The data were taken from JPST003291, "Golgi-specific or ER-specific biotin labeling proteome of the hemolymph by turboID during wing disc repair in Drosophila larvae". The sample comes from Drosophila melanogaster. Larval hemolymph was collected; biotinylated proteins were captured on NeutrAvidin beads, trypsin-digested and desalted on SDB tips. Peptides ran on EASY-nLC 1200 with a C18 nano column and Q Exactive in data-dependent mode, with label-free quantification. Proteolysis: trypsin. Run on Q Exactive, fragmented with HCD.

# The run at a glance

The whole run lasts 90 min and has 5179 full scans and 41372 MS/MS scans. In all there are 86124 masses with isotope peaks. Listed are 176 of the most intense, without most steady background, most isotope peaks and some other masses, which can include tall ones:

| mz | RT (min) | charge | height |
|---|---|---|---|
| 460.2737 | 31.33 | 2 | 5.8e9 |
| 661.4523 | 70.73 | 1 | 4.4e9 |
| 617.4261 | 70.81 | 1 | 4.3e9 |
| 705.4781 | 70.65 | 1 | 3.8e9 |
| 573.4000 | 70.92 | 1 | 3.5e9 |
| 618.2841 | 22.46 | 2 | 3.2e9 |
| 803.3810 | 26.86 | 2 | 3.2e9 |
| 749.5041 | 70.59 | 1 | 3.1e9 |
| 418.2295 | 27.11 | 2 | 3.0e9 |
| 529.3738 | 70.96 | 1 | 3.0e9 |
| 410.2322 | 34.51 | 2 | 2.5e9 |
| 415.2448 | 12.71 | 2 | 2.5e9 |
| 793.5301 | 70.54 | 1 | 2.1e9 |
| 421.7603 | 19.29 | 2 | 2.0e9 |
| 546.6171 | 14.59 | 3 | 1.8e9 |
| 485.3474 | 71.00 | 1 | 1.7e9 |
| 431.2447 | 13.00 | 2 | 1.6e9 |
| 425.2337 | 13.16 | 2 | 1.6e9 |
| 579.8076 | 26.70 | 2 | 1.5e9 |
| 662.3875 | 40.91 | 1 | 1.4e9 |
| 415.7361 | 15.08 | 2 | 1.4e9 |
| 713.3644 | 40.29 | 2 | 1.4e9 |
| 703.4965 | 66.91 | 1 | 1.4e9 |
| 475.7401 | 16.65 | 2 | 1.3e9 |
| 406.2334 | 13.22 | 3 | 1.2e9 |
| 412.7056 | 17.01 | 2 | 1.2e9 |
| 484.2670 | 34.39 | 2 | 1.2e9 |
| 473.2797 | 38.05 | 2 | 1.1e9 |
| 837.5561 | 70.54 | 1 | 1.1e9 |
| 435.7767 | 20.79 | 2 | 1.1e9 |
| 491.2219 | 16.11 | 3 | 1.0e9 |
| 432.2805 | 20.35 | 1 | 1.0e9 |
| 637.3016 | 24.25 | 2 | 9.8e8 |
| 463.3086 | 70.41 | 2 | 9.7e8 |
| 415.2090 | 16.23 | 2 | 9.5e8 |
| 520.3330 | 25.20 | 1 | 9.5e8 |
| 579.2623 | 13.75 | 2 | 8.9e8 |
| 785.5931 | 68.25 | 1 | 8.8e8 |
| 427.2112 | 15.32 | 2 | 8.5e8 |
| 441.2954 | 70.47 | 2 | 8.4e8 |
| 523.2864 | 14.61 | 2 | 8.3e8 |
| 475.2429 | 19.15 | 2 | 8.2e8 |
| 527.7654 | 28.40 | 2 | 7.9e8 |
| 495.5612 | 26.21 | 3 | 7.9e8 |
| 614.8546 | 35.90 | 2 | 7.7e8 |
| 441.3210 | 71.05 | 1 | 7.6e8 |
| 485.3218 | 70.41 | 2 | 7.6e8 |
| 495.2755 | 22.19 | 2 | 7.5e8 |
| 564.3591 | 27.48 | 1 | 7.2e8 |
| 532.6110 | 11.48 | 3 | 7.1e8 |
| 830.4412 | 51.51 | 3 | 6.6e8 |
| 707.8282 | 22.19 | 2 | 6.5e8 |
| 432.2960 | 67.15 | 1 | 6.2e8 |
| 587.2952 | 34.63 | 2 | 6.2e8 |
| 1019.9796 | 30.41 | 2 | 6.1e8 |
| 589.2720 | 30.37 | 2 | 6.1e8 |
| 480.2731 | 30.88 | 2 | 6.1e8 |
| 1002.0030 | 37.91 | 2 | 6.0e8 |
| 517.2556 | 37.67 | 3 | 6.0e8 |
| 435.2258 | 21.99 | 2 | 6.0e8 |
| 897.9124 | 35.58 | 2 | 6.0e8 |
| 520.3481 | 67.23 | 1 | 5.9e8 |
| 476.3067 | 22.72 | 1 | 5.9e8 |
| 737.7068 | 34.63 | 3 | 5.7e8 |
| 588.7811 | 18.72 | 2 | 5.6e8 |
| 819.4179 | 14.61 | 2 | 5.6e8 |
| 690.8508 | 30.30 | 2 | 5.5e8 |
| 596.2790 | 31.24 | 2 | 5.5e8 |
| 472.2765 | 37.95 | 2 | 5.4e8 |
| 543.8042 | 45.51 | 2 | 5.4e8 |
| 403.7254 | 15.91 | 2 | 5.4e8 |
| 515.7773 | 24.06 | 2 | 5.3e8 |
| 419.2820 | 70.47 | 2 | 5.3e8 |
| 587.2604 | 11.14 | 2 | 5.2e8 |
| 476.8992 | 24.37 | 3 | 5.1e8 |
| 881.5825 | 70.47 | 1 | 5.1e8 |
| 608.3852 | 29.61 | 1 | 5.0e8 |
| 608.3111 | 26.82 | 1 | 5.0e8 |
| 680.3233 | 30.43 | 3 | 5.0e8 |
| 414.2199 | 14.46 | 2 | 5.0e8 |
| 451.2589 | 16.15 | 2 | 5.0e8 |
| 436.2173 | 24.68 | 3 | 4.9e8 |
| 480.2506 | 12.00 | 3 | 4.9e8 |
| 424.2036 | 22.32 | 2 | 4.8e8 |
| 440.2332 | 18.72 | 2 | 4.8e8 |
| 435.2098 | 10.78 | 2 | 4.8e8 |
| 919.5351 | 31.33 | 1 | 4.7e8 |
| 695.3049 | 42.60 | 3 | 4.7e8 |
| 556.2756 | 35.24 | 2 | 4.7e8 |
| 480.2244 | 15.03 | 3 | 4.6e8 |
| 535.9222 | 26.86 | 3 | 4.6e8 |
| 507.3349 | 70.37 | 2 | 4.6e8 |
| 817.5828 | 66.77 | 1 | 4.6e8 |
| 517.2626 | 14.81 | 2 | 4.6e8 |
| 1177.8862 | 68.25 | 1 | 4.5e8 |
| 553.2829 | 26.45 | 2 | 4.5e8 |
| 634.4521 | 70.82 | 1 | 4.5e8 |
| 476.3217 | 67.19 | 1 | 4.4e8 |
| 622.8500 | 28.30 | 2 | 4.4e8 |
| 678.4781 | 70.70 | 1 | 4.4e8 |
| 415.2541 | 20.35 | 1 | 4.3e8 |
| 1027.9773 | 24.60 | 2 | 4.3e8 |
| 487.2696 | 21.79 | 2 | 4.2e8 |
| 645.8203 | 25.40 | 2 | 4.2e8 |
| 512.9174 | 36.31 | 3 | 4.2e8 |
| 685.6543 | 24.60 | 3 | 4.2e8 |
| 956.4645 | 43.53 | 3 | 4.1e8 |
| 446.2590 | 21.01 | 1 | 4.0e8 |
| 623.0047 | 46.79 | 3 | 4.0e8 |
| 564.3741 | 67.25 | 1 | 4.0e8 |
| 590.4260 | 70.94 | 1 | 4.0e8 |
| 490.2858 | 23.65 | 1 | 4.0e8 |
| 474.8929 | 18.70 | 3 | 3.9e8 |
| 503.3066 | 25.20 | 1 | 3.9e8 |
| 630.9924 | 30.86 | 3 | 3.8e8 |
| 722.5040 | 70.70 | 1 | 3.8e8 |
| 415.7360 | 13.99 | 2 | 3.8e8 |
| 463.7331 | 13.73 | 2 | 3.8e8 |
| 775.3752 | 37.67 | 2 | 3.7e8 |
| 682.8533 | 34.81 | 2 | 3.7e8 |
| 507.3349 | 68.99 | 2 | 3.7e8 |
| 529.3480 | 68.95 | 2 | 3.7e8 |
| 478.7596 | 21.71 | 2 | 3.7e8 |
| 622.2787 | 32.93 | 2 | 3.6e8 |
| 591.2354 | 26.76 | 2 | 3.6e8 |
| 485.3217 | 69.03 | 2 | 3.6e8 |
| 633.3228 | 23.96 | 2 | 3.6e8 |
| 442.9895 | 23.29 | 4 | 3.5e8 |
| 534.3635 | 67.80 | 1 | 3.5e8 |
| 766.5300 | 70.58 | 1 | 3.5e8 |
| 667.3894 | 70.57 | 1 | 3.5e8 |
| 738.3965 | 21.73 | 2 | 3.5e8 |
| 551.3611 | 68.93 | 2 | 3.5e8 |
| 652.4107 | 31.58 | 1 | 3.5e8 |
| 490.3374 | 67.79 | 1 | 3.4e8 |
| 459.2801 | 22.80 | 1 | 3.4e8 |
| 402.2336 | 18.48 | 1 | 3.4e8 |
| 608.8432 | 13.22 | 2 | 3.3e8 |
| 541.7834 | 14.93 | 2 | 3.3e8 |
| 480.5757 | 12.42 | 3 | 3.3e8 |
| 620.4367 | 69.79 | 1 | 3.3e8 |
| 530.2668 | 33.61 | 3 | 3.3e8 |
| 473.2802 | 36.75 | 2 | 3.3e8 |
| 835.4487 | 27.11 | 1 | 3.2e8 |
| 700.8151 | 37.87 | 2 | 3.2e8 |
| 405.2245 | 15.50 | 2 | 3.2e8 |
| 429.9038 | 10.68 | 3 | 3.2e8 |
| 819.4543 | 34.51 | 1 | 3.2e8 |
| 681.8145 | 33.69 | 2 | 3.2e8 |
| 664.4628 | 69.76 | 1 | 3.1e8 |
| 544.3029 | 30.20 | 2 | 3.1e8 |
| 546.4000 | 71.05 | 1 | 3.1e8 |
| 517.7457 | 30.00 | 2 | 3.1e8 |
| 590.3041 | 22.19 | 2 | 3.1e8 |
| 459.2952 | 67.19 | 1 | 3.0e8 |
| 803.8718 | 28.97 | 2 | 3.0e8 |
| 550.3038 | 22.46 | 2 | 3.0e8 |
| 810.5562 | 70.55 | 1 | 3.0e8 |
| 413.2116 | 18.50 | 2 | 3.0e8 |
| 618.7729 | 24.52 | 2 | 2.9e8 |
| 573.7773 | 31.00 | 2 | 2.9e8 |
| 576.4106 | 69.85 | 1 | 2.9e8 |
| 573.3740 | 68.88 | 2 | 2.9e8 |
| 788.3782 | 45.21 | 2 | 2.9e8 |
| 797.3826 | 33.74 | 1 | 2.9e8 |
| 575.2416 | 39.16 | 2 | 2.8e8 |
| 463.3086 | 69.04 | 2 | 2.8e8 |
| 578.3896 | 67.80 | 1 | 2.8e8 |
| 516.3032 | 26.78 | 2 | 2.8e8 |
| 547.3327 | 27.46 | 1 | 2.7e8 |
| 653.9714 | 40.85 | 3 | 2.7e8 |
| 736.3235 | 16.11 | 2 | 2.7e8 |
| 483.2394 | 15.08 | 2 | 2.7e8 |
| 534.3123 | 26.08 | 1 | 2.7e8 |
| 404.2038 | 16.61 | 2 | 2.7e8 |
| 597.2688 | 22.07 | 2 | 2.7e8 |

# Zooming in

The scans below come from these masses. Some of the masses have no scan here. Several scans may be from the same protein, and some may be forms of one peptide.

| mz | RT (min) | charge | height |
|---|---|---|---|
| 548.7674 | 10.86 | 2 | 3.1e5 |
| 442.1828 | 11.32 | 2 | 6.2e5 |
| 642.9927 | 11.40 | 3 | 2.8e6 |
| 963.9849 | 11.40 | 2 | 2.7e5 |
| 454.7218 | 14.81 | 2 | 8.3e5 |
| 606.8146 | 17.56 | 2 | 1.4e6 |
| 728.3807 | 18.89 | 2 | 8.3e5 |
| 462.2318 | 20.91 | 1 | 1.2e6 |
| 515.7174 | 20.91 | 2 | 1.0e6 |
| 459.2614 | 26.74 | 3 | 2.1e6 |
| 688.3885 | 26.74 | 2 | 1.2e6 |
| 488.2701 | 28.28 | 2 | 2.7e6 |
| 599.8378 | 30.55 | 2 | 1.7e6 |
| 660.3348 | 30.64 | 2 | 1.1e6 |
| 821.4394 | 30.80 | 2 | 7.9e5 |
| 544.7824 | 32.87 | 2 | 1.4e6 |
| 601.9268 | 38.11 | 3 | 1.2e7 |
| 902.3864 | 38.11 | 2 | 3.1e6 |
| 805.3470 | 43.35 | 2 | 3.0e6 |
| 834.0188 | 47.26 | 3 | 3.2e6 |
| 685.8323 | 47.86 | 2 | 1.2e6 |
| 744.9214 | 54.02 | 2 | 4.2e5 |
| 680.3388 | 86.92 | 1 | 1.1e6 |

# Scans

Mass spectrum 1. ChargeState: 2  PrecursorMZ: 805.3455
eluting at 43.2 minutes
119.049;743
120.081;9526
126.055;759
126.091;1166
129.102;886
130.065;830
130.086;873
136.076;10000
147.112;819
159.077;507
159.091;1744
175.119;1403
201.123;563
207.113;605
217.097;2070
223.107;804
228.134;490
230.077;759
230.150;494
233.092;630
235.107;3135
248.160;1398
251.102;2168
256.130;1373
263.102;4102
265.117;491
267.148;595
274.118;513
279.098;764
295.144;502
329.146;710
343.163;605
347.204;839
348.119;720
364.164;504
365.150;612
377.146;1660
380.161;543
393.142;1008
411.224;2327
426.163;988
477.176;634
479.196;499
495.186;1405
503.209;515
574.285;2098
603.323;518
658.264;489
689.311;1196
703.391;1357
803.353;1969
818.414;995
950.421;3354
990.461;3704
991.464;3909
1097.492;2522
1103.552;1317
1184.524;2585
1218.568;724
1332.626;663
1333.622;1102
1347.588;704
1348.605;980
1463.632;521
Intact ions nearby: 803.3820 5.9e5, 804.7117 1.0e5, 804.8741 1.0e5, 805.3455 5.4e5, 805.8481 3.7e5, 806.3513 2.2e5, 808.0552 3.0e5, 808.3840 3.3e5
Peak assignments:
* 147.112 = y1
* 248.160 = y2
* 411.224 = y3
* 574.285 = y4
* 689.311 = y5
* 803.353 = y6
* 950.421 = y7
* 1097.492 = y8
* 1184.524 = y9
* 1347.588 = y10
* 263.102 = b2
* 426.163 = b3
* 129.102 = y1-H2O
* 130.086 = y1-NH3
* 230.150 = y2-H2O
* 495.186 = b4-H2O
* 235.107 = a2
* 223.107 = int YS-CO
* 230.077 = int ND
* 233.092 = int YS-H2O
* 251.102 = int YS
* 265.117 = int YT
* 267.148 = int FF-CO
* 279.098 = int DY
* 295.144 = int FF
* 377.146 = int FND
* 393.142 = int NDY
* 120.081 = immonium F
* 136.076 = immonium Y
Best match: FDYSFFNDYYTK
Match confidence: near certain
Source protein: Larval serum protein 1 alpha chain (Lsp1alpha, P11995)

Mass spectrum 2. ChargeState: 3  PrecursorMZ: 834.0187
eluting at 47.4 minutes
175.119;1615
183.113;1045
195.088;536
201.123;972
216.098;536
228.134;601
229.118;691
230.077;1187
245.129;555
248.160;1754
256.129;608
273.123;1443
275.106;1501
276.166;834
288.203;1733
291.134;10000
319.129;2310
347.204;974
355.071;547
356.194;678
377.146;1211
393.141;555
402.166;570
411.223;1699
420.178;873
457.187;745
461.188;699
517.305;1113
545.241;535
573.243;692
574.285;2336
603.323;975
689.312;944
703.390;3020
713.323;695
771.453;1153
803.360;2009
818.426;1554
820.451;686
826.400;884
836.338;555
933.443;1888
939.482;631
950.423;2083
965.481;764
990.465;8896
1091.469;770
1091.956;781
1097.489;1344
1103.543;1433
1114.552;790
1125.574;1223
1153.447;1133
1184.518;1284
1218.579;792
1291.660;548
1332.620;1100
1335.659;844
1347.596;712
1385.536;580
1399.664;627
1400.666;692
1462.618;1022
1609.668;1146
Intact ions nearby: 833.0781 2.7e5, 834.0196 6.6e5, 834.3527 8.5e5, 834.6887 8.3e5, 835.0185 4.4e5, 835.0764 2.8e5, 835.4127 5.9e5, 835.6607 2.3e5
Against scan 1, this peptide measures about 890.36 Da heavier. The peaks in common include that scan's y3, y4, y5, y6, y7, y8, y9 and y10. Moved by the same mass: that scan's b2 to 1153.447 (b9 here).
Peak assignments:
* 248.160 = y2
* 411.223 = y3
* 574.285 = y4
* 689.312 = y5
* 803.360 = y6
* 950.423 = y7
* 1097.489 = y8
* 1184.518 = y9
* 1347.596 = y10
* 1462.618 = y11
* 1609.668 = y12
* 1091.469 = y17^2
* 319.129 = b2
* 420.178 = b3
* 1153.447 = b9
* 402.166 = b3-H2O
* 1385.536 = b11-H2O
* 291.134 = a2
* 377.146 = int FND
* 393.141 = int NDY
* 545.241 = int YSFF
Best match: (+26.02)-EYTNYGHFDYSFFNDYYTK
Match confidence: very likely
Source protein: Larval serum protein 1 alpha chain (Lsp1alpha, P11995)

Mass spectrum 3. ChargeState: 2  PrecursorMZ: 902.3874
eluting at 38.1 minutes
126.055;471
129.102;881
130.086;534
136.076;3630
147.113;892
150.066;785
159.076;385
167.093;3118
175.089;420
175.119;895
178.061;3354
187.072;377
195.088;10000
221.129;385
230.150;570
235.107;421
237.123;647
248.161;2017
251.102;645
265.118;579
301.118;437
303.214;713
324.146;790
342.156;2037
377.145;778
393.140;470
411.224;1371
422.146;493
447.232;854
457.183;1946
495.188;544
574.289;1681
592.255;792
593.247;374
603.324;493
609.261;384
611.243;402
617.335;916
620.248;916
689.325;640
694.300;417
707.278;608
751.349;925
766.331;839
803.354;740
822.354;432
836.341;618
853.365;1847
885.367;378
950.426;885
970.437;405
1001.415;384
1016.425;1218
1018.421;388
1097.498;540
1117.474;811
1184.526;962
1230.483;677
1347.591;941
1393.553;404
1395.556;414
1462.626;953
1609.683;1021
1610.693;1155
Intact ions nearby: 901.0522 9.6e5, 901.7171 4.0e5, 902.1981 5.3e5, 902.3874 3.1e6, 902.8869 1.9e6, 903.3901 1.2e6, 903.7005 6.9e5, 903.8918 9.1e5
Relative to scan 1, the neutral mass is about 194.08 Da heavier. Shared peaks include scan 1's y2, y3, y4, y6, y7, y8, y9 and y10. Moved by the same mass: scan 1's b2 to 457.183 (b4 here), b3 to 620.248 (b5 here).
Peak assignments:
* 147.113 = y1
* 248.161 = y2
* 411.224 = y3
* 574.289 = y4
* 803.354 = y6
* 950.426 = y7
* 1097.498 = y8
* 1184.526 = y9
* 1347.591 = y10
* 1462.626 = y11
* 1609.683 = y12
* 195.088 = b2
* 342.156 = b3
* 457.183 = b4
* 620.248 = b5
* 707.278 = b6
* 1001.415 = b8
* 1230.483 = b10
* 1393.553 = b11
* 129.102 = y1-H2O
* 130.086 = y1-NH3
* 230.150 = y2-H2O
* 324.146 = b3-H2O
* 836.341 = b7-H2O
* 167.093 = a2
* 592.255 = a5
* 235.107 = int SF
* 237.123 = int YT-CO
* 251.102 = int YS
* 265.118 = int YT
* 377.145 = int FND
* 393.140 = int NDY
* 136.076 = immonium Y
* 1610.693 = y12 M+1
Best match: GHFDYSFFNDYYTK
Match confidence: near certain
Source protein: Larval serum protein 1 alpha chain (Lsp1alpha, P11995)

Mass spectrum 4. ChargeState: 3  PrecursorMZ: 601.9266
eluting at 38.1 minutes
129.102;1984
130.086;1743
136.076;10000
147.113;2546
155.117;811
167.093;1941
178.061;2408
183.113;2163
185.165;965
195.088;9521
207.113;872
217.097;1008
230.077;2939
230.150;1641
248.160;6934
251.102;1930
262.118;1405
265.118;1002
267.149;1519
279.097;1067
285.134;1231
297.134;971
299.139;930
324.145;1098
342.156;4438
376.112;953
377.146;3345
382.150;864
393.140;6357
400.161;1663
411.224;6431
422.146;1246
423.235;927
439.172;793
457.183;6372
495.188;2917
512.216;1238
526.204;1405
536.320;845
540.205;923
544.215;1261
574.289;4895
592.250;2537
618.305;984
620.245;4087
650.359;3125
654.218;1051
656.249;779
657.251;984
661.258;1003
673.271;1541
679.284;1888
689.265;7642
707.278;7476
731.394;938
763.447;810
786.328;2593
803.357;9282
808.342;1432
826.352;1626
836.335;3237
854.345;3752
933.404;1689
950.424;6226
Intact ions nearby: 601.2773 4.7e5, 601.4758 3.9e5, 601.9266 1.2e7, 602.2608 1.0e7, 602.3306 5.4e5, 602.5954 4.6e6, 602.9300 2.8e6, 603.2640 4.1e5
Same neutral mass as scan 3, in a different charge state and at about the same time. The peaks in common include scan 3's b5, b6, y1, y2, y3, y4, y6 and y7.
Peak assignments:
* 147.113 = y1
* 248.160 = y2
* 411.224 = y3
* 574.289 = y4
* 803.357 = y6
* 950.424 = y7
* 195.088 = b2
* 342.156 = b3
* 457.183 = b4
* 620.245 = b5
* 707.278 = b6
* 854.345 = b7
* 129.102 = y1-H2O
* 130.086 = y1-NH3
* 230.150 = y2-H2O
* 786.328 = y6-NH3
* 933.404 = y7-NH3
* 324.145 = b3-H2O
* 439.172 = b4-H2O
* 689.265 = b6-H2O
* 836.335 = b7-H2O
* 167.093 = a2
* 592.250 = a5
* 679.284 = a6
* 826.352 = a7
* 230.077 = int ND
* 251.102 = int YS
* 262.118 = int FN
* 265.118 = int YT
* 279.097 = int DY
* 285.134 = int HF
* 377.146 = int FND
* 393.140 = int NDY
* 400.161 = int HFD
* 540.205 = int FNDY
* 136.076 = immonium Y
Best match: GHFDYSFFNDYYTK
Match confidence: near certain
Source protein: Larval serum protein 1 alpha chain (Lsp1alpha, P11995)

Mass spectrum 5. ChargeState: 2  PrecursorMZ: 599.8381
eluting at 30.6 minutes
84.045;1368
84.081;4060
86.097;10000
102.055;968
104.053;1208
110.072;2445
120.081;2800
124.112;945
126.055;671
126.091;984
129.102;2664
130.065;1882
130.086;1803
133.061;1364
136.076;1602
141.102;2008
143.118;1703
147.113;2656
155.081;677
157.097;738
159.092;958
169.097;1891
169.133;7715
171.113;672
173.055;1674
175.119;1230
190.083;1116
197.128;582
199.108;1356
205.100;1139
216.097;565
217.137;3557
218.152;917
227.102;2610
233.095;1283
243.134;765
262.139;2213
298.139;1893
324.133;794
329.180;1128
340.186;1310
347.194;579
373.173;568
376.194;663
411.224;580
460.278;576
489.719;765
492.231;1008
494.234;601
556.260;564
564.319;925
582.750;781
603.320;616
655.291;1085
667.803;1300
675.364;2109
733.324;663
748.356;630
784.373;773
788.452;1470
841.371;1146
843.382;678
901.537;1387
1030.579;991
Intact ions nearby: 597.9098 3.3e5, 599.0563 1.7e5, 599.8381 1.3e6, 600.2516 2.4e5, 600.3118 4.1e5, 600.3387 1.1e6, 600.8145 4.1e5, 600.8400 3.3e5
Peak assignments:
* 147.113 = y1
* 218.152 = y2
* 347.194 = y3
* 460.278 = y4
* 675.364 = y6
* 788.452 = y7
* 901.537 = y8
* 1030.579 = y9
* 564.319 = y10^2
* 169.097 = b2
* 298.139 = b3
* 411.224 = b4
* 129.102 = y1-H2O
* 130.086 = y1-NH3
* 329.180 = y3-H2O
* 141.102 = a2
* 340.186 = int PEL
* 84.045 = immonium E-H2O
* 84.081 = immonium K-NH3
* 86.097 = immonium L/I
* 102.055 = immonium E
Best match: APELLSQIEAK
Match confidence: near certain
Source protein: LD34147p (Dmel\CG5080, Q7K3E2)

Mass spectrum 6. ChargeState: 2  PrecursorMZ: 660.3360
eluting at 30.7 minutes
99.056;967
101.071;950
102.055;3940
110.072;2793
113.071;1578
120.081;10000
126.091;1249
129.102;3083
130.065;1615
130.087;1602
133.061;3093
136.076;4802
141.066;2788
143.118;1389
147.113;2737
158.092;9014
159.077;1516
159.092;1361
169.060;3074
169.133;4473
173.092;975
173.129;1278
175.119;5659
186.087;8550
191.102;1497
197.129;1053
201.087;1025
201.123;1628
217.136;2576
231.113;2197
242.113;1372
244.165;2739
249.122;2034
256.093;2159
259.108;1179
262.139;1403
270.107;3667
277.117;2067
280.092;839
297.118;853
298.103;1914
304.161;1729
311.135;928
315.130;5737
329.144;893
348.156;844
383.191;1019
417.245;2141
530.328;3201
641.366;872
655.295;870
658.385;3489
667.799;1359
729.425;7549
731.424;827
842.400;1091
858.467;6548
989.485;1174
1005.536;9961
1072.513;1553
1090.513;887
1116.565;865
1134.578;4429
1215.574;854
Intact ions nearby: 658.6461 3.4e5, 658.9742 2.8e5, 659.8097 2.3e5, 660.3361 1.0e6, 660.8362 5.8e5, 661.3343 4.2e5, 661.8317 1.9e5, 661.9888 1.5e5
Peak assignments:
* 175.119 = y1
* 304.161 = y2
* 417.245 = y3
* 530.328 = y4
* 658.385 = y5
* 729.425 = y6
* 858.467 = y7
* 1005.536 = y8
* 1134.578 = y9
* 186.087 = b2
* 315.130 = b3
* 641.366 = y5-NH3
* 1116.565 = y9-H2O
* 169.060 = b2-NH3
* 297.118 = b3-H2O
* 298.103 = b3-NH3
* 158.092 = a2
* 173.092 = int AE-CO
* 201.087 = int AE
* 249.122 = int EF-CO
* 259.108 = int EF-H2O
* 277.117 = int EF
* 311.135 = int EAQ-H2O
* 329.144 = int EAQ
* 348.156 = int AEF
* 101.071 = immonium Q
* 102.055 = immonium E
* 120.081 = immonium F
Best match: NAEFEAQLLER
Match confidence: near certain
Source protein: LD34147p (Dmel\CG5080, Q7K3E2)

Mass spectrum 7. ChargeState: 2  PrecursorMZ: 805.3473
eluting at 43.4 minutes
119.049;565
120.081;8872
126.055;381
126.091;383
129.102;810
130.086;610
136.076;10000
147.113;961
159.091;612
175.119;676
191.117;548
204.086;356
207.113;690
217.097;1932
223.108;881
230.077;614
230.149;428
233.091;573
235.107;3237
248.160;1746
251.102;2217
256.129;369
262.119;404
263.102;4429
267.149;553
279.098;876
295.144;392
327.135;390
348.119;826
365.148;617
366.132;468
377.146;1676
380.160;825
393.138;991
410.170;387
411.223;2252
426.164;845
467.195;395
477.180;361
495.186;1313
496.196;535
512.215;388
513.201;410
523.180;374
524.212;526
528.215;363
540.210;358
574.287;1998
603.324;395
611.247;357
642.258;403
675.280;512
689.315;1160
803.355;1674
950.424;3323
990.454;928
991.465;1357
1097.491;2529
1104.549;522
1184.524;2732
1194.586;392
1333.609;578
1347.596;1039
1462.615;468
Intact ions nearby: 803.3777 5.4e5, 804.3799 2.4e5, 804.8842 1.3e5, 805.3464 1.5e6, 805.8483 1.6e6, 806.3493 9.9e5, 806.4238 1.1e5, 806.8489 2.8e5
Same precursor as scan 1 and at about the same time. The peaks in common include that scan's y3, y4, y5, y6, y7, y8, y9 and y10.
Peak assignments:
* 147.113 = y1
* 248.160 = y2
* 411.223 = y3
* 574.287 = y4
* 689.315 = y5
* 803.355 = y6
* 950.424 = y7
* 1097.491 = y8
* 1184.524 = y9
* 1347.596 = y10
* 1462.615 = y11
* 263.102 = b2
* 426.164 = b3
* 513.201 = b4
* 129.102 = y1-H2O
* 130.086 = y1-NH3
* 230.149 = y2-H2O
* 495.186 = b4-H2O
* 642.258 = b5-H2O
* 235.107 = a2
* 223.108 = int YS-CO
* 230.077 = int ND
* 233.091 = int YS-H2O
* 251.102 = int YS
* 262.119 = int FN
* 267.149 = int FF-CO
* 279.098 = int DY
* 295.144 = int FF
* 327.135 = int YY
* 348.119 = int DYS-H2O
* 366.132 = int DYS
* 377.146 = int FND
* 393.138 = int NDY
* 524.212 = int FFND
* 540.210 = int FNDY
* 120.081 = immonium F
* 136.076 = immonium Y
Best match: FDYSFFNDYYTK
Match confidence: near certain
Source protein: Larval serum protein 1 alpha chain (Lsp1alpha, P11995)

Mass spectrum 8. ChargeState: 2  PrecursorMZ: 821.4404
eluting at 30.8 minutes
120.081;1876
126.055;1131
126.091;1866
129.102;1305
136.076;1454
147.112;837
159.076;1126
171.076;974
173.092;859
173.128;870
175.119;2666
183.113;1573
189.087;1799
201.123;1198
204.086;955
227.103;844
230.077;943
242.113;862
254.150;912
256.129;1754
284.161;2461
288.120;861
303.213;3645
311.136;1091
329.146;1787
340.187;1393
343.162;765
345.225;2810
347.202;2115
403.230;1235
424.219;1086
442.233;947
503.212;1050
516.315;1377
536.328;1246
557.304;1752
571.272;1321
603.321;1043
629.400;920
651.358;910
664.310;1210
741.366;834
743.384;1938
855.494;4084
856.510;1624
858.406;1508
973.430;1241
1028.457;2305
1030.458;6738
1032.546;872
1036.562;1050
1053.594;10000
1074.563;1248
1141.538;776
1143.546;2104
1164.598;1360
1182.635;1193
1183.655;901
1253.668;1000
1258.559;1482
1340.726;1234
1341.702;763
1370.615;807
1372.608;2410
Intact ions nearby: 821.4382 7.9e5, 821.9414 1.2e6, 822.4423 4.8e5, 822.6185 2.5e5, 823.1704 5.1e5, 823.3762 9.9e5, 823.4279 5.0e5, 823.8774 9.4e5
Peak assignments:
* 147.112 = y1
* 403.230 = y4
* 516.315 = y5
* 629.400 = y6
* 855.494 = y8
* 1053.594 = y10
* 1182.635 = y11
* 1253.668 = y12
* 189.087 = b2
* 129.102 = y1-H2O
* 201.123 = y2-NH3
* 1036.562 = y10-NH3
* 171.076 = b2-H2O
* 284.161 = b3-H2O
* 442.233 = b5-H2O
* 571.272 = b6-H2O
* 288.120 = int SAE
* 340.187 = int PEL
Best match: TSLSAEPTPELLNAAK
Match confidence: near certain
Source protein: FI20725p1 (CG15293-RA, I7CDY4)

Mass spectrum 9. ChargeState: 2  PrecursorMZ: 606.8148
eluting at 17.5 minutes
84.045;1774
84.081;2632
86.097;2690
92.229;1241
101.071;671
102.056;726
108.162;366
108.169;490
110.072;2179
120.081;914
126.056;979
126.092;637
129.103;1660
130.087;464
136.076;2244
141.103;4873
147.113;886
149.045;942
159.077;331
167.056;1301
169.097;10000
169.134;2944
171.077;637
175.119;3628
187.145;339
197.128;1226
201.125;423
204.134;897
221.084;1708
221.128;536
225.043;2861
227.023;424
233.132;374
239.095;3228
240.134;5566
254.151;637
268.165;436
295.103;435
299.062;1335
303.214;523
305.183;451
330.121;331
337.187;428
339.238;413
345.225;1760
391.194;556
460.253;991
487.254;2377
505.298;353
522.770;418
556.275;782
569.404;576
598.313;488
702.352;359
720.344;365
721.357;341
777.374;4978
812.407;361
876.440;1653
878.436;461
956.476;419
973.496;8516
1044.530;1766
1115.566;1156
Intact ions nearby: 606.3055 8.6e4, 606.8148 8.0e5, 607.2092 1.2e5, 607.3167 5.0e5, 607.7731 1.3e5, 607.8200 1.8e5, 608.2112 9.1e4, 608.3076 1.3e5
Peak assignments:
* 175.119 = y1
* 391.194 = y3
* 777.374 = y7
* 876.440 = y8
* 973.496 = y9
* 487.254 = y9^2
* 1044.530 = y10
* 522.770 = y10^2
* 1115.566 = y11
* 169.097 = b2
* 240.134 = b3
* 337.187 = b4
* 956.476 = y9-NH3
* 141.103 = a2
* 169.134 = int PV-CO
* 197.128 = int PV
* 201.125 = int LS
* 254.151 = int PVG
* 268.165 = int APV
* 84.045 = immonium E-H2O
* 86.097 = immonium L/I
* 102.056 = immonium E
Best match: PAAPVGLSETDR
Match confidence: near certain
Source protein: LD34147p (Dmel\CG5080, Q7K3E2)

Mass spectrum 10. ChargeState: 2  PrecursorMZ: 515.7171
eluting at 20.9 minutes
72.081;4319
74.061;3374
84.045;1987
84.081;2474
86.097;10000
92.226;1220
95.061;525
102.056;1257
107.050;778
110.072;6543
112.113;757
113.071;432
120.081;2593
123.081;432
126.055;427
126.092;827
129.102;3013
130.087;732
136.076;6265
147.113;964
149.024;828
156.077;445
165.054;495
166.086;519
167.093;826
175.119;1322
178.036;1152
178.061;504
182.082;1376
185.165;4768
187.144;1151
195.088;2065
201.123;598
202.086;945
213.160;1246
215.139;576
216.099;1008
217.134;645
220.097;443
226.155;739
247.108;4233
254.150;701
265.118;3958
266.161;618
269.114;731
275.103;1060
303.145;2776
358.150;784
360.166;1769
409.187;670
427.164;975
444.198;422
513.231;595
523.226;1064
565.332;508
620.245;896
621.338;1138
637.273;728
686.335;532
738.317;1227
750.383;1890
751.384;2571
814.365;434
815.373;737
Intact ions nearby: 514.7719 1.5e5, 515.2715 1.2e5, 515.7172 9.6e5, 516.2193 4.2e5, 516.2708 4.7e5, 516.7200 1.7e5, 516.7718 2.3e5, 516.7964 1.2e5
Peak assignments:
* 166.086 = y1
* 303.145 = y2
* 360.166 = y3
* 523.226 = y4
* 637.273 = y5
* 738.317 = y6
* 620.245 = y5-NH3
* 275.103 = b2-H2O
* 102.056 = a1
* 265.118 = a2
* 358.150 = int YGH
* 74.061 = immonium T
* 84.045 = immonium E-H2O
* 110.072 = immonium H
* 120.081 = immonium F
* 136.076 = immonium Y
Best match: EYTNYGHF
Match confidence: very likely
Source protein: Larval serum protein 1 alpha chain (Lsp1alpha, P11995)

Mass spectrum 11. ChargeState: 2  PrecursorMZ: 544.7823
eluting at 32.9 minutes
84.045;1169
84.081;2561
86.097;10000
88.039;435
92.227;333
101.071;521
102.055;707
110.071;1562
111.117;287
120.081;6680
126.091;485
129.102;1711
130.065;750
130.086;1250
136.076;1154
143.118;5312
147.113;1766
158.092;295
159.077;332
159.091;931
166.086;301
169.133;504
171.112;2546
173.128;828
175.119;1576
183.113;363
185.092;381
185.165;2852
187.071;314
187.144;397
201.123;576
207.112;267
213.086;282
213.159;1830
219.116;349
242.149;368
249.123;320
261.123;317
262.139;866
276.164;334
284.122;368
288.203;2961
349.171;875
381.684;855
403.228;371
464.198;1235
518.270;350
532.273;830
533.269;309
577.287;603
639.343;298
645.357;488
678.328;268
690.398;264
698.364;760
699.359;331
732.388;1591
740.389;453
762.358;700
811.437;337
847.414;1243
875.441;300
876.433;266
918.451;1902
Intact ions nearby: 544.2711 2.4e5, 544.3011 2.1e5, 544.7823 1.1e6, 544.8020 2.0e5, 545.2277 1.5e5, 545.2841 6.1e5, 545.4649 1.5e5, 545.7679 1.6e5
Peak assignments:
* 175.119 = y1
* 288.203 = y2
* 403.228 = y3
* 532.273 = y4
* 645.357 = y5
* 732.388 = y6
* 847.414 = y7
* 918.451 = y8
* 171.112 = b2
* 242.149 = b3
* 158.092 = y1-NH3
* 143.118 = a2
* 159.077 = int AD-CO
* 173.128 = int SL-CO
* 183.113 = int SL-H2O
* 187.071 = int AD
* 201.123 = int SL
* 84.045 = immonium E-H2O
* 86.097 = immonium L/I
* 88.039 = immonium D
* 102.055 = immonium E
Best match: GLADSLEDLR
Match confidence: near certain
Source protein: LD34147p (Dmel\CG5080, Q7K3E2)

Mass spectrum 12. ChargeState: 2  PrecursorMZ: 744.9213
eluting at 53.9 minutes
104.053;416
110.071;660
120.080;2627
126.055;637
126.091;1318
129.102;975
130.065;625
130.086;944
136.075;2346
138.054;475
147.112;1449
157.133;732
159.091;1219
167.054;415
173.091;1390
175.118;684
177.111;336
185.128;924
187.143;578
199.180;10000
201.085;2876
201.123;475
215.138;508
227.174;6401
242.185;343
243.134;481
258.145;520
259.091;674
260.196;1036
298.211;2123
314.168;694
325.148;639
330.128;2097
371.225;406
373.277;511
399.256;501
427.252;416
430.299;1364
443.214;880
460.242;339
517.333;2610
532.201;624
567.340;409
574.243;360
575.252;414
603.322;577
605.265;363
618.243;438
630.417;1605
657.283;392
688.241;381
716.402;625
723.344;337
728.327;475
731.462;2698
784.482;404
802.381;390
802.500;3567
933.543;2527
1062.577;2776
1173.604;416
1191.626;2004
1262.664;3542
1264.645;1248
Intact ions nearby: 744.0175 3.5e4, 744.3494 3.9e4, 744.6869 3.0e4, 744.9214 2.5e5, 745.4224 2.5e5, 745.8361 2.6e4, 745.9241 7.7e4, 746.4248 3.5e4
Peak assignments:
* 147.112 = y1
* 260.196 = y2
* 373.277 = y3
* 430.299 = y4
* 517.333 = y5
* 630.417 = y6
* 731.462 = y7
* 802.500 = y8
* 933.543 = y9
* 1062.577 = y10
* 1191.626 = y11
* 1262.664 = y12
* 227.174 = b2
* 298.211 = b3
* 427.252 = b4
* 129.102 = y1-H2O
* 130.086 = y1-NH3
* 242.185 = y2-H2O
* 784.482 = y8-H2O
* 1173.604 = y11-H2O
* 199.180 = a2
* 399.256 = a4
* 157.133 = int LA-CO
* 173.091 = int AT
* 185.128 = int LA
* 187.143 = int TL-CO
* 201.085 = int AE
* 201.123 = int LS
* 215.138 = int TL
* 258.145 = int LSG
* 259.091 = int EE
* 314.168 = int LAE
* 330.128 = int AEE
* 371.225 = int LSGL
* 443.214 = int LAEE
* 104.053 = immonium M
Best match: LLAEEMATLSGLLK
Match confidence: near certain
Source protein: LD34147p (Dmel\CG5080, Q7K3E2)

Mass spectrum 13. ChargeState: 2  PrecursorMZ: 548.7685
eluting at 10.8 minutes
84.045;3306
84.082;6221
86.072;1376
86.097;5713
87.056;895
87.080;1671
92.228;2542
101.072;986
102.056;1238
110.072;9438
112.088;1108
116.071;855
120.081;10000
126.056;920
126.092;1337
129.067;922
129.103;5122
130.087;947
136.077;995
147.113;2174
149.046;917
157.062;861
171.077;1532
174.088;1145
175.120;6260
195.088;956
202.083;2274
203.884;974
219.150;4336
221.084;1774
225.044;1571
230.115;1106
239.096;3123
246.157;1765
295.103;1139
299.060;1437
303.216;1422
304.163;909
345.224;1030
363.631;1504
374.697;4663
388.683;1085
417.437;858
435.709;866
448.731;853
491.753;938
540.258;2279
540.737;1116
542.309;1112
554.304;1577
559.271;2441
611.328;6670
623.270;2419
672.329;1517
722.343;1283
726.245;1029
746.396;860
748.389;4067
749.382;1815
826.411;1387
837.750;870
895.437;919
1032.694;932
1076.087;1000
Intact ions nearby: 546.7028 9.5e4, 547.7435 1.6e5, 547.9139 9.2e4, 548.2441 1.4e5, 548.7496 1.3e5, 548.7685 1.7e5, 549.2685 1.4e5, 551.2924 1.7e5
Peak assignments:
* 175.120 = y1
* 304.163 = y2
* 554.304 = y4
* 611.328 = y5
* 748.389 = y6
* 374.697 = y6^2
* 491.753 = y8^2
* 202.083 = b2
* 388.683 = b7-NH3^2
* 87.056 = a1
* 174.088 = a2
* 540.258 = p-NH3^2
* 195.088 = int HG
* 84.045 = immonium E-H2O
* 86.097 = immonium L/I
* 102.056 = immonium E
* 110.072 = immonium H
* 112.088 = immonium R-NH3
* 120.081 = immonium F
Best match: NSFHGLHER
Match confidence: near certain
Source protein: LD34147p (Dmel\CG5080, Q7K3E2)

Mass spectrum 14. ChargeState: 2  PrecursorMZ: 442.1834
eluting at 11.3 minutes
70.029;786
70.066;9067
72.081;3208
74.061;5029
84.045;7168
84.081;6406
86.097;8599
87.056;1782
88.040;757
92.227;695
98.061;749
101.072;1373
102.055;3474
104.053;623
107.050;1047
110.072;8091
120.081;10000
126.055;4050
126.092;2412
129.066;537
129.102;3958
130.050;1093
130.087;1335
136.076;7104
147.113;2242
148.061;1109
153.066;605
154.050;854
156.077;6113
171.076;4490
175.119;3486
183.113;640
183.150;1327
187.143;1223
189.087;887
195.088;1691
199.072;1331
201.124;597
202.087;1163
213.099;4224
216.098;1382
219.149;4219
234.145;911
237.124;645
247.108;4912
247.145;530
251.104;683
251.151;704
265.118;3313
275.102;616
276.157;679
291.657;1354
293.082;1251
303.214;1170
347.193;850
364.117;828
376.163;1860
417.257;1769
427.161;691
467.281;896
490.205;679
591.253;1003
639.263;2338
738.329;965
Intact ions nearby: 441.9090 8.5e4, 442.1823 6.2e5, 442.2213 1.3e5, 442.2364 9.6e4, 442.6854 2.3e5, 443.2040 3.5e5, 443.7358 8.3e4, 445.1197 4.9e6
Compared with scan 10, the neutral mass is about 147.07 Da lighter. Shifted by that mass: scan 10's y2 to 156.077 (y1 here), y3 to 213.099 (y2 here), y4 to 376.163 (y3 here), y5 to 490.205 (y4 here), y6 to 591.253 (y5 here).
Peak assignments:
* 156.077 = y1
* 213.099 = y2
* 376.163 = y3
* 490.205 = y4
* 591.253 = y5
* 195.088 = y2-H2O
* 275.102 = b2-H2O
* 102.055 = a1
* 265.118 = a2
* 74.061 = immonium T
* 84.045 = immonium E-H2O
* 87.056 = immonium N
* 110.072 = immonium H
* 136.076 = immonium Y
Best match: EYTNYGH
Match confidence: very likely
Source protein: Larval serum protein 1 alpha chain (Lsp1alpha, P11995)

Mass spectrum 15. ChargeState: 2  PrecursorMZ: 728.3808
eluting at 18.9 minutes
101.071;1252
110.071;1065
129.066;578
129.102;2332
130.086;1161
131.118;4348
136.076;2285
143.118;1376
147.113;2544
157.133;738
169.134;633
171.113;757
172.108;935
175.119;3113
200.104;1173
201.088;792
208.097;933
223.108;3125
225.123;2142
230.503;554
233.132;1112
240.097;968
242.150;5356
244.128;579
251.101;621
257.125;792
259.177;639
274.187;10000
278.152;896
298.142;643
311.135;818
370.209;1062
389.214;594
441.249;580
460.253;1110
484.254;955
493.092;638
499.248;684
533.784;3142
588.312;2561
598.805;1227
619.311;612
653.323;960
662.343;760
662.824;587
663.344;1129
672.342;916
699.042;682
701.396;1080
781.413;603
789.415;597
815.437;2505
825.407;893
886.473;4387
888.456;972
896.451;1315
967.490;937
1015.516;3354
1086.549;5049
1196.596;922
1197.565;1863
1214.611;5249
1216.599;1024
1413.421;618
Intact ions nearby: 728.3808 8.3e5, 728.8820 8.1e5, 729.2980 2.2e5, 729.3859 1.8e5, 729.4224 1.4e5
Peak assignments:
* 175.119 = y1
* 274.187 = y2
* 389.214 = y3
* 460.253 = y4
* 588.312 = y5
* 701.396 = y6
* 815.437 = y7
* 886.473 = y8
* 1015.516 = y9
* 1086.549 = y10
* 1214.611 = y11
* 242.150 = b2
* 370.209 = b3
* 441.249 = b4
* 1196.596 = y11-H2O
* 598.805 = y11-H2O^2
* 225.123 = b2-NH3
* 172.108 = int QA-CO
* 200.104 = int QA
* 201.088 = int AE
* 257.125 = int QQ
* 101.071 = immonium Q
Best match: LQQAEANIQADVR
Match confidence: near certain
Source protein: LD34147p (Dmel\CG5080, Q7K3E2)

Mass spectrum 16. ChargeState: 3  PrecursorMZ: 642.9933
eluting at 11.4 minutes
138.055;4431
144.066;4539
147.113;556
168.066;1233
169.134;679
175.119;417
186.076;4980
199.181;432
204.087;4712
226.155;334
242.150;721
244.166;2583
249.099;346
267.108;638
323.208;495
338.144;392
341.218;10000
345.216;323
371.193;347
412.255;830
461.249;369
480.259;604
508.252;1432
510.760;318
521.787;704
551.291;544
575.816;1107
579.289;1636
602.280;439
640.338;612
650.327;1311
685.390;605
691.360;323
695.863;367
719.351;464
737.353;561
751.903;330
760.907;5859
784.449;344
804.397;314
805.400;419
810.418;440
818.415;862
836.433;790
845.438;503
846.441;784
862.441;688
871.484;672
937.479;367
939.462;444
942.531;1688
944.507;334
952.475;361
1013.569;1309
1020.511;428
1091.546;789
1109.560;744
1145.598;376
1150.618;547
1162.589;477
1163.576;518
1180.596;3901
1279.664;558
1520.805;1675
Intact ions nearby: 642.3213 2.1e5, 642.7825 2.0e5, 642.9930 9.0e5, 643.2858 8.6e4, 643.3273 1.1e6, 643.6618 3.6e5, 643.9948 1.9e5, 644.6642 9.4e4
Peak assignments:
* 147.113 = y1
* 244.166 = y2
* 341.218 = y3
* 412.255 = y4
* 685.390 = y7
* 784.449 = y8
* 871.484 = y9
* 942.531 = y10
* 1013.569 = y11
* 1150.618 = y12
* 575.816 = y12^2
* 1279.664 = y13
* 640.338 = y13^2
* 242.150 = b2
* 371.193 = b3
* 508.252 = b4
* 579.289 = b5
* 650.327 = b6
* 737.353 = b7
* 836.433 = b8
* 937.479 = b9
* 1109.560 = b11
* 1180.596 = b12
* 226.155 = y2-H2O
* 323.208 = y3-H2O
* 719.351 = b7-H2O
* 818.415 = b8-H2O
* 1020.511 = b10-H2O
* 510.760 = b10-H2O^2
* 1091.546 = b11-H2O
* 1162.589 = b12-H2O
* 1163.576 = b12-NH3
* 480.259 = a4
* 551.291 = a5
* 138.055 = oxonium HexNAc fragment
* 144.066 = oxonium HexNAc fragment
* 168.066 = oxonium HexNAc-2H2O
* 186.076 = oxonium HexNAc-H2O
* 204.087 = oxonium HexNAc
* 760.907 = Y0^2
* 862.441 = Y1^2
* 1520.805 = Y0
* 249.099 = int EH-H2O
* 267.108 = int EH
* 338.144 = int EHA
Best match: LQEHAASVTTAAPPK with O-linked sugar of composition HexNAc2 (+406.159 Da); the site is not settled
Match confidence: very likely
Source protein: LD34147p (Dmel\CG5080, Q7K3E2)

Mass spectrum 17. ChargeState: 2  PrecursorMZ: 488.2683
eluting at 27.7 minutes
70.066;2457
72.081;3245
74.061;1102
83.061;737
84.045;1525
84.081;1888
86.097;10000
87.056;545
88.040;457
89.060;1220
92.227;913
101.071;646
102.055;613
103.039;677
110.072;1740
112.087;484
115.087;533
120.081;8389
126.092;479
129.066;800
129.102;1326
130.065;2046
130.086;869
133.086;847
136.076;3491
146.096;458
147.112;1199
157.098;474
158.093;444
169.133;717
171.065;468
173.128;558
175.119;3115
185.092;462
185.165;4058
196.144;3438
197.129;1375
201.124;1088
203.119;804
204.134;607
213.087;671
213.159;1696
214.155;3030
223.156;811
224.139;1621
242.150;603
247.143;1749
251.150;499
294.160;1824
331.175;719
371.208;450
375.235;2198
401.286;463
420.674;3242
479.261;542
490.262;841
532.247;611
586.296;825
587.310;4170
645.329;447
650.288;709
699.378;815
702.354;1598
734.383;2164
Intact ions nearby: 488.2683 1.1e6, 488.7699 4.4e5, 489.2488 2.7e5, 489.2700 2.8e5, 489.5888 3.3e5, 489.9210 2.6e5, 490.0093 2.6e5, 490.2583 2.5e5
Peak assignments:
* 175.119 = y1
* 375.235 = y3
* 490.262 = y4
* 587.310 = y5
* 294.160 = y5^2
* 734.383 = y6
* 242.150 = b2
* 158.093 = y1-NH3
* 224.139 = b2-H2O
* 371.208 = b3-H2O
* 101.071 = a1
* 214.155 = a2
* 479.261 = p-H2O^2
* 173.128 = int IS-CO
* 185.092 = int PD-CO
* 201.124 = int IS
* 213.087 = int PD
* 70.066 = immonium P
* 84.045 = immonium Q-NH3
* 86.097 = immonium L/I
* 88.040 = immonium D
* 112.087 = immonium R-NH3
* 120.081 = immonium F
Best match: QIFPDISR
Match confidence: near certain
Source protein: FI20725p1 (CG15293-RA, I7CDY4)

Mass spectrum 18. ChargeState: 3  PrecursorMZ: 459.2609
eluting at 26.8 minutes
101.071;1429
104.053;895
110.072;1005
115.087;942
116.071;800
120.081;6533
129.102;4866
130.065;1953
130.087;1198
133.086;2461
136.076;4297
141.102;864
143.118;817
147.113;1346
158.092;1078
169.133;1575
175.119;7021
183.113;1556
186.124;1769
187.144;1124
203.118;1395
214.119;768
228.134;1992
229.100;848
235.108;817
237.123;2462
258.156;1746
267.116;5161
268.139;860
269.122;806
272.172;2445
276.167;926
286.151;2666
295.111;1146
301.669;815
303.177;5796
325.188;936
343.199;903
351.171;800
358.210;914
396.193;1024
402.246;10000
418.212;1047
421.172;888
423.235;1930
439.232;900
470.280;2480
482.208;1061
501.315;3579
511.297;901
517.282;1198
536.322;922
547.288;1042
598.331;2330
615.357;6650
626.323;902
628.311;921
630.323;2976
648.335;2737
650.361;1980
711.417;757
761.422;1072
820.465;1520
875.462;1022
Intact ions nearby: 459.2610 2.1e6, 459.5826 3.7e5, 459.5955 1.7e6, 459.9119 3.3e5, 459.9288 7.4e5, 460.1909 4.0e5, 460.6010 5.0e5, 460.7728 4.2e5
Peak assignments:
* 175.119 = y1
* 303.177 = y2
* 402.246 = y3
* 501.315 = y4
* 615.357 = y5
* 343.199 = b3
* 547.288 = b5
* 648.335 = b6
* 761.422 = b7
* 875.462 = b8
* 158.092 = y1-NH3
* 286.151 = y2-NH3
* 598.331 = y5-NH3
* 711.417 = y6-NH3
* 325.188 = b3-H2O
* 237.123 = b4-NH3^2
* 630.323 = b6-H2O
* 186.124 = int NV-CO
* 214.119 = int NV
* 228.134 = int LN
* 421.172 = int DFGT
* 101.071 = immonium Q
* 120.081 = immonium F
Best match: KVDFGTLNVVQR
Match confidence: near certain
Source protein: LD34147p (Dmel\CG5080, Q7K3E2)

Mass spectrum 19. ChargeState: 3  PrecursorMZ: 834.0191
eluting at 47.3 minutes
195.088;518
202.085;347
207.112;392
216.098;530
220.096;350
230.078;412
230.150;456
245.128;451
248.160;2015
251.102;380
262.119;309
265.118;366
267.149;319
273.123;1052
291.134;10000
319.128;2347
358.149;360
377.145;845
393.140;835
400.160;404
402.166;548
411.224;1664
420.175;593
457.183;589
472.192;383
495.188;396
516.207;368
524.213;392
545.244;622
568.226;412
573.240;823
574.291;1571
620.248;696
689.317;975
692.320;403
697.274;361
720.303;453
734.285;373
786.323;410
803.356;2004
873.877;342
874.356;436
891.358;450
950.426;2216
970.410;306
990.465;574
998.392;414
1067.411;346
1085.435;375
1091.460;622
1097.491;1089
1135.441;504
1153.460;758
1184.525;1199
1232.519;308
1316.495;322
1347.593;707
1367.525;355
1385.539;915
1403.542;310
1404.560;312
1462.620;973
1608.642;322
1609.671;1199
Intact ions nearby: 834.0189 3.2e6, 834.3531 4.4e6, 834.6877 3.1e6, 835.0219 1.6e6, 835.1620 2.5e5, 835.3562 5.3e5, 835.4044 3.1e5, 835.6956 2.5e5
The same precursor as scan 2 and at about the same time. The peaks in common include scan 2's y6, y7, y8, y9, y10, y11, y12 and y17^2.
Peak assignments:
* 248.160 = y2
* 411.224 = y3
* 574.291 = y4
* 689.317 = y5
* 803.356 = y6
* 950.426 = y7
* 1097.491 = y8
* 1184.525 = y9
* 1347.593 = y10
* 1462.620 = y11
* 1609.671 = y12
* 873.877 = y13^2
* 1091.460 = y17^2
* 319.128 = b2
* 420.175 = b3
* 697.274 = b5
* 891.358 = b7
* 1153.460 = b9
* 1403.542 = b11
* 230.150 = y2-H2O
* 786.323 = y6-NH3
* 402.166 = b3-H2O
* 516.207 = b4-H2O
* 1135.441 = b9-H2O
* 568.226 = b9-H2O^2
* 1385.539 = b11-H2O
* 291.134 = a2
* 195.088 = int GH
* 216.098 = int TN
* 230.078 = int ND
* 251.102 = int YS
* 262.119 = int FN
* 265.118 = int YT
* 358.149 = int YGH
* 377.145 = int FND
* 393.140 = int NDY
* 400.160 = int HFD
* 457.183 = int GHFD
* 472.192 = int NYGH
* 524.213 = int FFND
Best match: (+26.02)-EYTNYGHFDYSFFNDYYTK
Match confidence: very likely
Source protein: Larval serum protein 1 alpha chain (Lsp1alpha, P11995)

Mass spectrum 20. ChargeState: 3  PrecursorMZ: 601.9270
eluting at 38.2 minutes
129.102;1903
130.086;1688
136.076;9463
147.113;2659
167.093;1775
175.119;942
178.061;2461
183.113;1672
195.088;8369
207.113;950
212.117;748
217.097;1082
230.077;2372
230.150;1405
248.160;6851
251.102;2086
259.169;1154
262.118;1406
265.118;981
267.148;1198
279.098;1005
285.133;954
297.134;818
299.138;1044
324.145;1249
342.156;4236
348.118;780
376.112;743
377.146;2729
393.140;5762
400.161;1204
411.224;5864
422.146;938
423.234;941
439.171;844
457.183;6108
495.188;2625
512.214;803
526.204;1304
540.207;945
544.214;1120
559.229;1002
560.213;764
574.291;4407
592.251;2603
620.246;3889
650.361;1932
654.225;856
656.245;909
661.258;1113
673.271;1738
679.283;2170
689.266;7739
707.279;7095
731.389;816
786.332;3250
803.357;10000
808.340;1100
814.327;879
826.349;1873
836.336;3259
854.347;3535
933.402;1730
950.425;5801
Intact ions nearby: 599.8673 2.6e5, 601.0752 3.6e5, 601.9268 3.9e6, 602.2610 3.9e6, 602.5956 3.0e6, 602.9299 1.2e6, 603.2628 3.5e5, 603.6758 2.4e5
Same neutral mass as scan 3, at another charge and at about the same time. Recurring here: scan 3's b5, b6, y1, y2, y3, y4, y6 and y7.
Peak assignments:
* 147.113 = y1
* 248.160 = y2
* 411.224 = y3
* 574.291 = y4
* 803.357 = y6
* 950.425 = y7
* 195.088 = b2
* 342.156 = b3
* 457.183 = b4
* 620.246 = b5
* 707.279 = b6
* 854.347 = b7
* 129.102 = y1-H2O
* 130.086 = y1-NH3
* 230.150 = y2-H2O
* 786.332 = y6-NH3
* 933.402 = y7-NH3
* 324.145 = b3-H2O
* 439.171 = b4-H2O
* 689.266 = b6-H2O
* 836.336 = b7-H2O
* 167.093 = a2
* 592.251 = a5
* 679.283 = a6
* 826.349 = a7
* 230.077 = int ND
* 251.102 = int YS
* 262.118 = int FN
* 265.118 = int YT
* 279.098 = int DY
* 285.133 = int HF
* 377.146 = int FND
* 393.140 = int NDY
* 400.161 = int HFD
* 540.207 = int FNDY
* 136.076 = immonium Y
Best match: GHFDYSFFNDYYTK
Match confidence: near certain
Source protein: Larval serum protein 1 alpha chain (Lsp1alpha, P11995)

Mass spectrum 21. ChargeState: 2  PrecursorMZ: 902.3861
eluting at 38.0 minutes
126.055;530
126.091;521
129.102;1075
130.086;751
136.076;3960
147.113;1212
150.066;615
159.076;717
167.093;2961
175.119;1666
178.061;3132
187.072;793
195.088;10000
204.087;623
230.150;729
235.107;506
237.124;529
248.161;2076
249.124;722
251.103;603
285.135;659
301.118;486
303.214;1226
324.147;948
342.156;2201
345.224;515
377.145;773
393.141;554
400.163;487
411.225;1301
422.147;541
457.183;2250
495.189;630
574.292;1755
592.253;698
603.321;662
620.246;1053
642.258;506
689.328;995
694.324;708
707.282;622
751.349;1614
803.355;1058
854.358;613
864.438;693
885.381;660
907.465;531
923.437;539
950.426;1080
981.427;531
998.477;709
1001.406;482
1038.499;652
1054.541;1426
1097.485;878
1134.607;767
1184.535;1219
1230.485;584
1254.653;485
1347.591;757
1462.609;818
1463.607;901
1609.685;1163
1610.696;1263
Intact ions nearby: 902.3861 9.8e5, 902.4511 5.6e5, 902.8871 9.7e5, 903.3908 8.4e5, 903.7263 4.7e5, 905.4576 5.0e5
Same neutral mass as scan 4, in a different charge state and at about the same time. The peaks in common include that scan's b6, b7, y1, y2, y3, y4, y6 and y7.
Peak assignments:
* 147.113 = y1
* 248.161 = y2
* 411.225 = y3
* 574.292 = y4
* 803.355 = y6
* 950.426 = y7
* 1097.485 = y8
* 1184.535 = y9
* 1347.591 = y10
* 1462.609 = y11
* 1609.685 = y12
* 195.088 = b2
* 342.156 = b3
* 457.183 = b4
* 620.246 = b5
* 707.282 = b6
* 854.358 = b7
* 1001.406 = b8
* 1230.485 = b10
* 129.102 = y1-H2O
* 130.086 = y1-NH3
* 230.150 = y2-H2O
* 324.147 = b3-H2O
* 167.093 = a2
* 592.253 = a5
* 235.107 = int SF
* 251.103 = int YS
* 285.135 = int HF
* 377.145 = int FND
* 393.141 = int NDY
* 400.163 = int HFD
* 136.076 = immonium Y
* 1463.607 = y11 M+1
* 1610.696 = y12 M+1
Best match: GHFDYSFFNDYYTK
Match confidence: near certain
Source protein: Larval serum protein 1 alpha chain (Lsp1alpha, P11995)

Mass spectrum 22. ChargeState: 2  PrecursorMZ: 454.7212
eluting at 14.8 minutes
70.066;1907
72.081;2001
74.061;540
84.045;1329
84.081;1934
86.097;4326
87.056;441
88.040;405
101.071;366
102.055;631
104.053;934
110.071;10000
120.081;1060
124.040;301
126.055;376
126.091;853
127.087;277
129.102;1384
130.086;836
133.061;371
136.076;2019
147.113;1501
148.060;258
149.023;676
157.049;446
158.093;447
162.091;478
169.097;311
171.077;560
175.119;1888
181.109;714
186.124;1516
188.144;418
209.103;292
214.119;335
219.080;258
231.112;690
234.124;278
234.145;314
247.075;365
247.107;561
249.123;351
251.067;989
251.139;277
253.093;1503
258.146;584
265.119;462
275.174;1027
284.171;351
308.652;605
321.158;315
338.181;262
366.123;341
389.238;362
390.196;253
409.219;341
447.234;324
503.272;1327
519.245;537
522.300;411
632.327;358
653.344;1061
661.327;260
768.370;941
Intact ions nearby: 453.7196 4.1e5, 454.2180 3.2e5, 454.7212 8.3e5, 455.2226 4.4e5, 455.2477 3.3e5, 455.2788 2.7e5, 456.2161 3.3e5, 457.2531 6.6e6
Peak assignments:
* 147.113 = y1
* 275.174 = y2
* 632.327 = y5
* 519.245 = b4
* 129.102 = y1-H2O
* 130.086 = y1-NH3
* 258.146 = y2-NH3
* 102.055 = a1
* 249.123 = a2
* 84.045 = immonium E-H2O
* 84.081 = immonium K-NH3
* 86.097 = immonium L/I
* 88.040 = immonium D
* 101.071 = immonium Q
* 120.081 = immonium F
Best match: EFLEDQK
Match confidence: near certain
Source protein: LD34147p (Dmel\CG5080, Q7K3E2)
Likely co-fragmented peptide: HDMLAYR [z=2] - y1 175.119, b2 253.093, y2 338.181, y3 409.219, y4 522.300, y5 653.344, y6 768.370

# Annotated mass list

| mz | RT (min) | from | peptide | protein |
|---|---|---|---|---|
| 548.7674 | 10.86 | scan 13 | NSFHGLHER | LD34147p (Q7K3E2) |
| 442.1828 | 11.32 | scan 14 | EYTNYGH | Lsp1alpha |
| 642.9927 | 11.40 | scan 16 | LQEHAASVTTAAPPK plus O-linked sugar of composition HexNAc2 (+406.159 Da), site not determined | LD34147p (Q7K3E2) |
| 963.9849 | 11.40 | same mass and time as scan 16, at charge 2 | LQEHAASVTTAAPPK and O-linked sugar of composition HexNAc2 (+406.159 Da), position not fixed by the fragments | LD34147p (Q7K3E2) |
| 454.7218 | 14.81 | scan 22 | EFLEDQK | LD34147p (Q7K3E2) |
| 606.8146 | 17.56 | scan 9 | PAAPVGLSETDR | LD34147p (Q7K3E2) |
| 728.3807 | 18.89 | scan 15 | LQQAEANIQADVR | LD34147p (Q7K3E2) |
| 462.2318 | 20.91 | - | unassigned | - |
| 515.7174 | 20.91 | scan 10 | EYTNYGHF | Lsp1alpha |
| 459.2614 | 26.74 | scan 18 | KVDFGTLNVVQR | LD34147p (Q7K3E2) |
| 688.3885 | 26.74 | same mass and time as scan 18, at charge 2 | KVDFGTLNVVQR | LD34147p (Q7K3E2) |
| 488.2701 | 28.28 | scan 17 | QIFPDISR | FI20725p1 (I7CDY4) |
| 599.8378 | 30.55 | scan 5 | APELLSQIEAK | LD34147p (Q7K3E2) |
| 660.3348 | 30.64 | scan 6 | NAEFEAQLLER | LD34147p (Q7K3E2) |
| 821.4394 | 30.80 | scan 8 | TSLSAEPTPELLNAAK | FI20725p1 (I7CDY4) |
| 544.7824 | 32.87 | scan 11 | GLADSLEDLR | LD34147p (Q7K3E2) |
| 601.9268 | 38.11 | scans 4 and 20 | GHFDYSFFNDYYTK | Lsp1alpha |
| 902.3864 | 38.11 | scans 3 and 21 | GHFDYSFFNDYYTK | Lsp1alpha |
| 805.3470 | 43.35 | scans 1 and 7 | FDYSFFNDYYTK | Lsp1alpha |
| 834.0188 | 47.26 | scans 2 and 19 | (+26.02)-EYTNYGHFDYSFFNDYYTK | Lsp1alpha |
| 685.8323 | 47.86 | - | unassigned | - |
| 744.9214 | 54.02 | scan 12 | LLAEEMATLSGLLK | LD34147p (Q7K3E2) |
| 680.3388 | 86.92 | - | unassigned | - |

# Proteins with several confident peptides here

- Scans 1, 2, 3, 4, 7, 10, 14, 19, 20 and 21: 5 peptides of Larval serum protein 1 alpha chain (Lsp1alpha, P11995). These scans cover residues 794-812 of its 816 residues.
- Scans 5, 6, 9, 11, 12, 13, 15, 16, 18 and 22: 10 peptides of LD34147p (Dmel\CG5080, Q7K3E2). These scans cover residues 157-163, 204-240, 258-269, 305-317, 367-378, 382-395 and 504-522 of its 554 residues.
- Scans 8 and 17: 2 peptides of FI20725p1 (CG15293-RA, I7CDY4). These scans cover residues 37-52 and 203-210 of its 346 residues.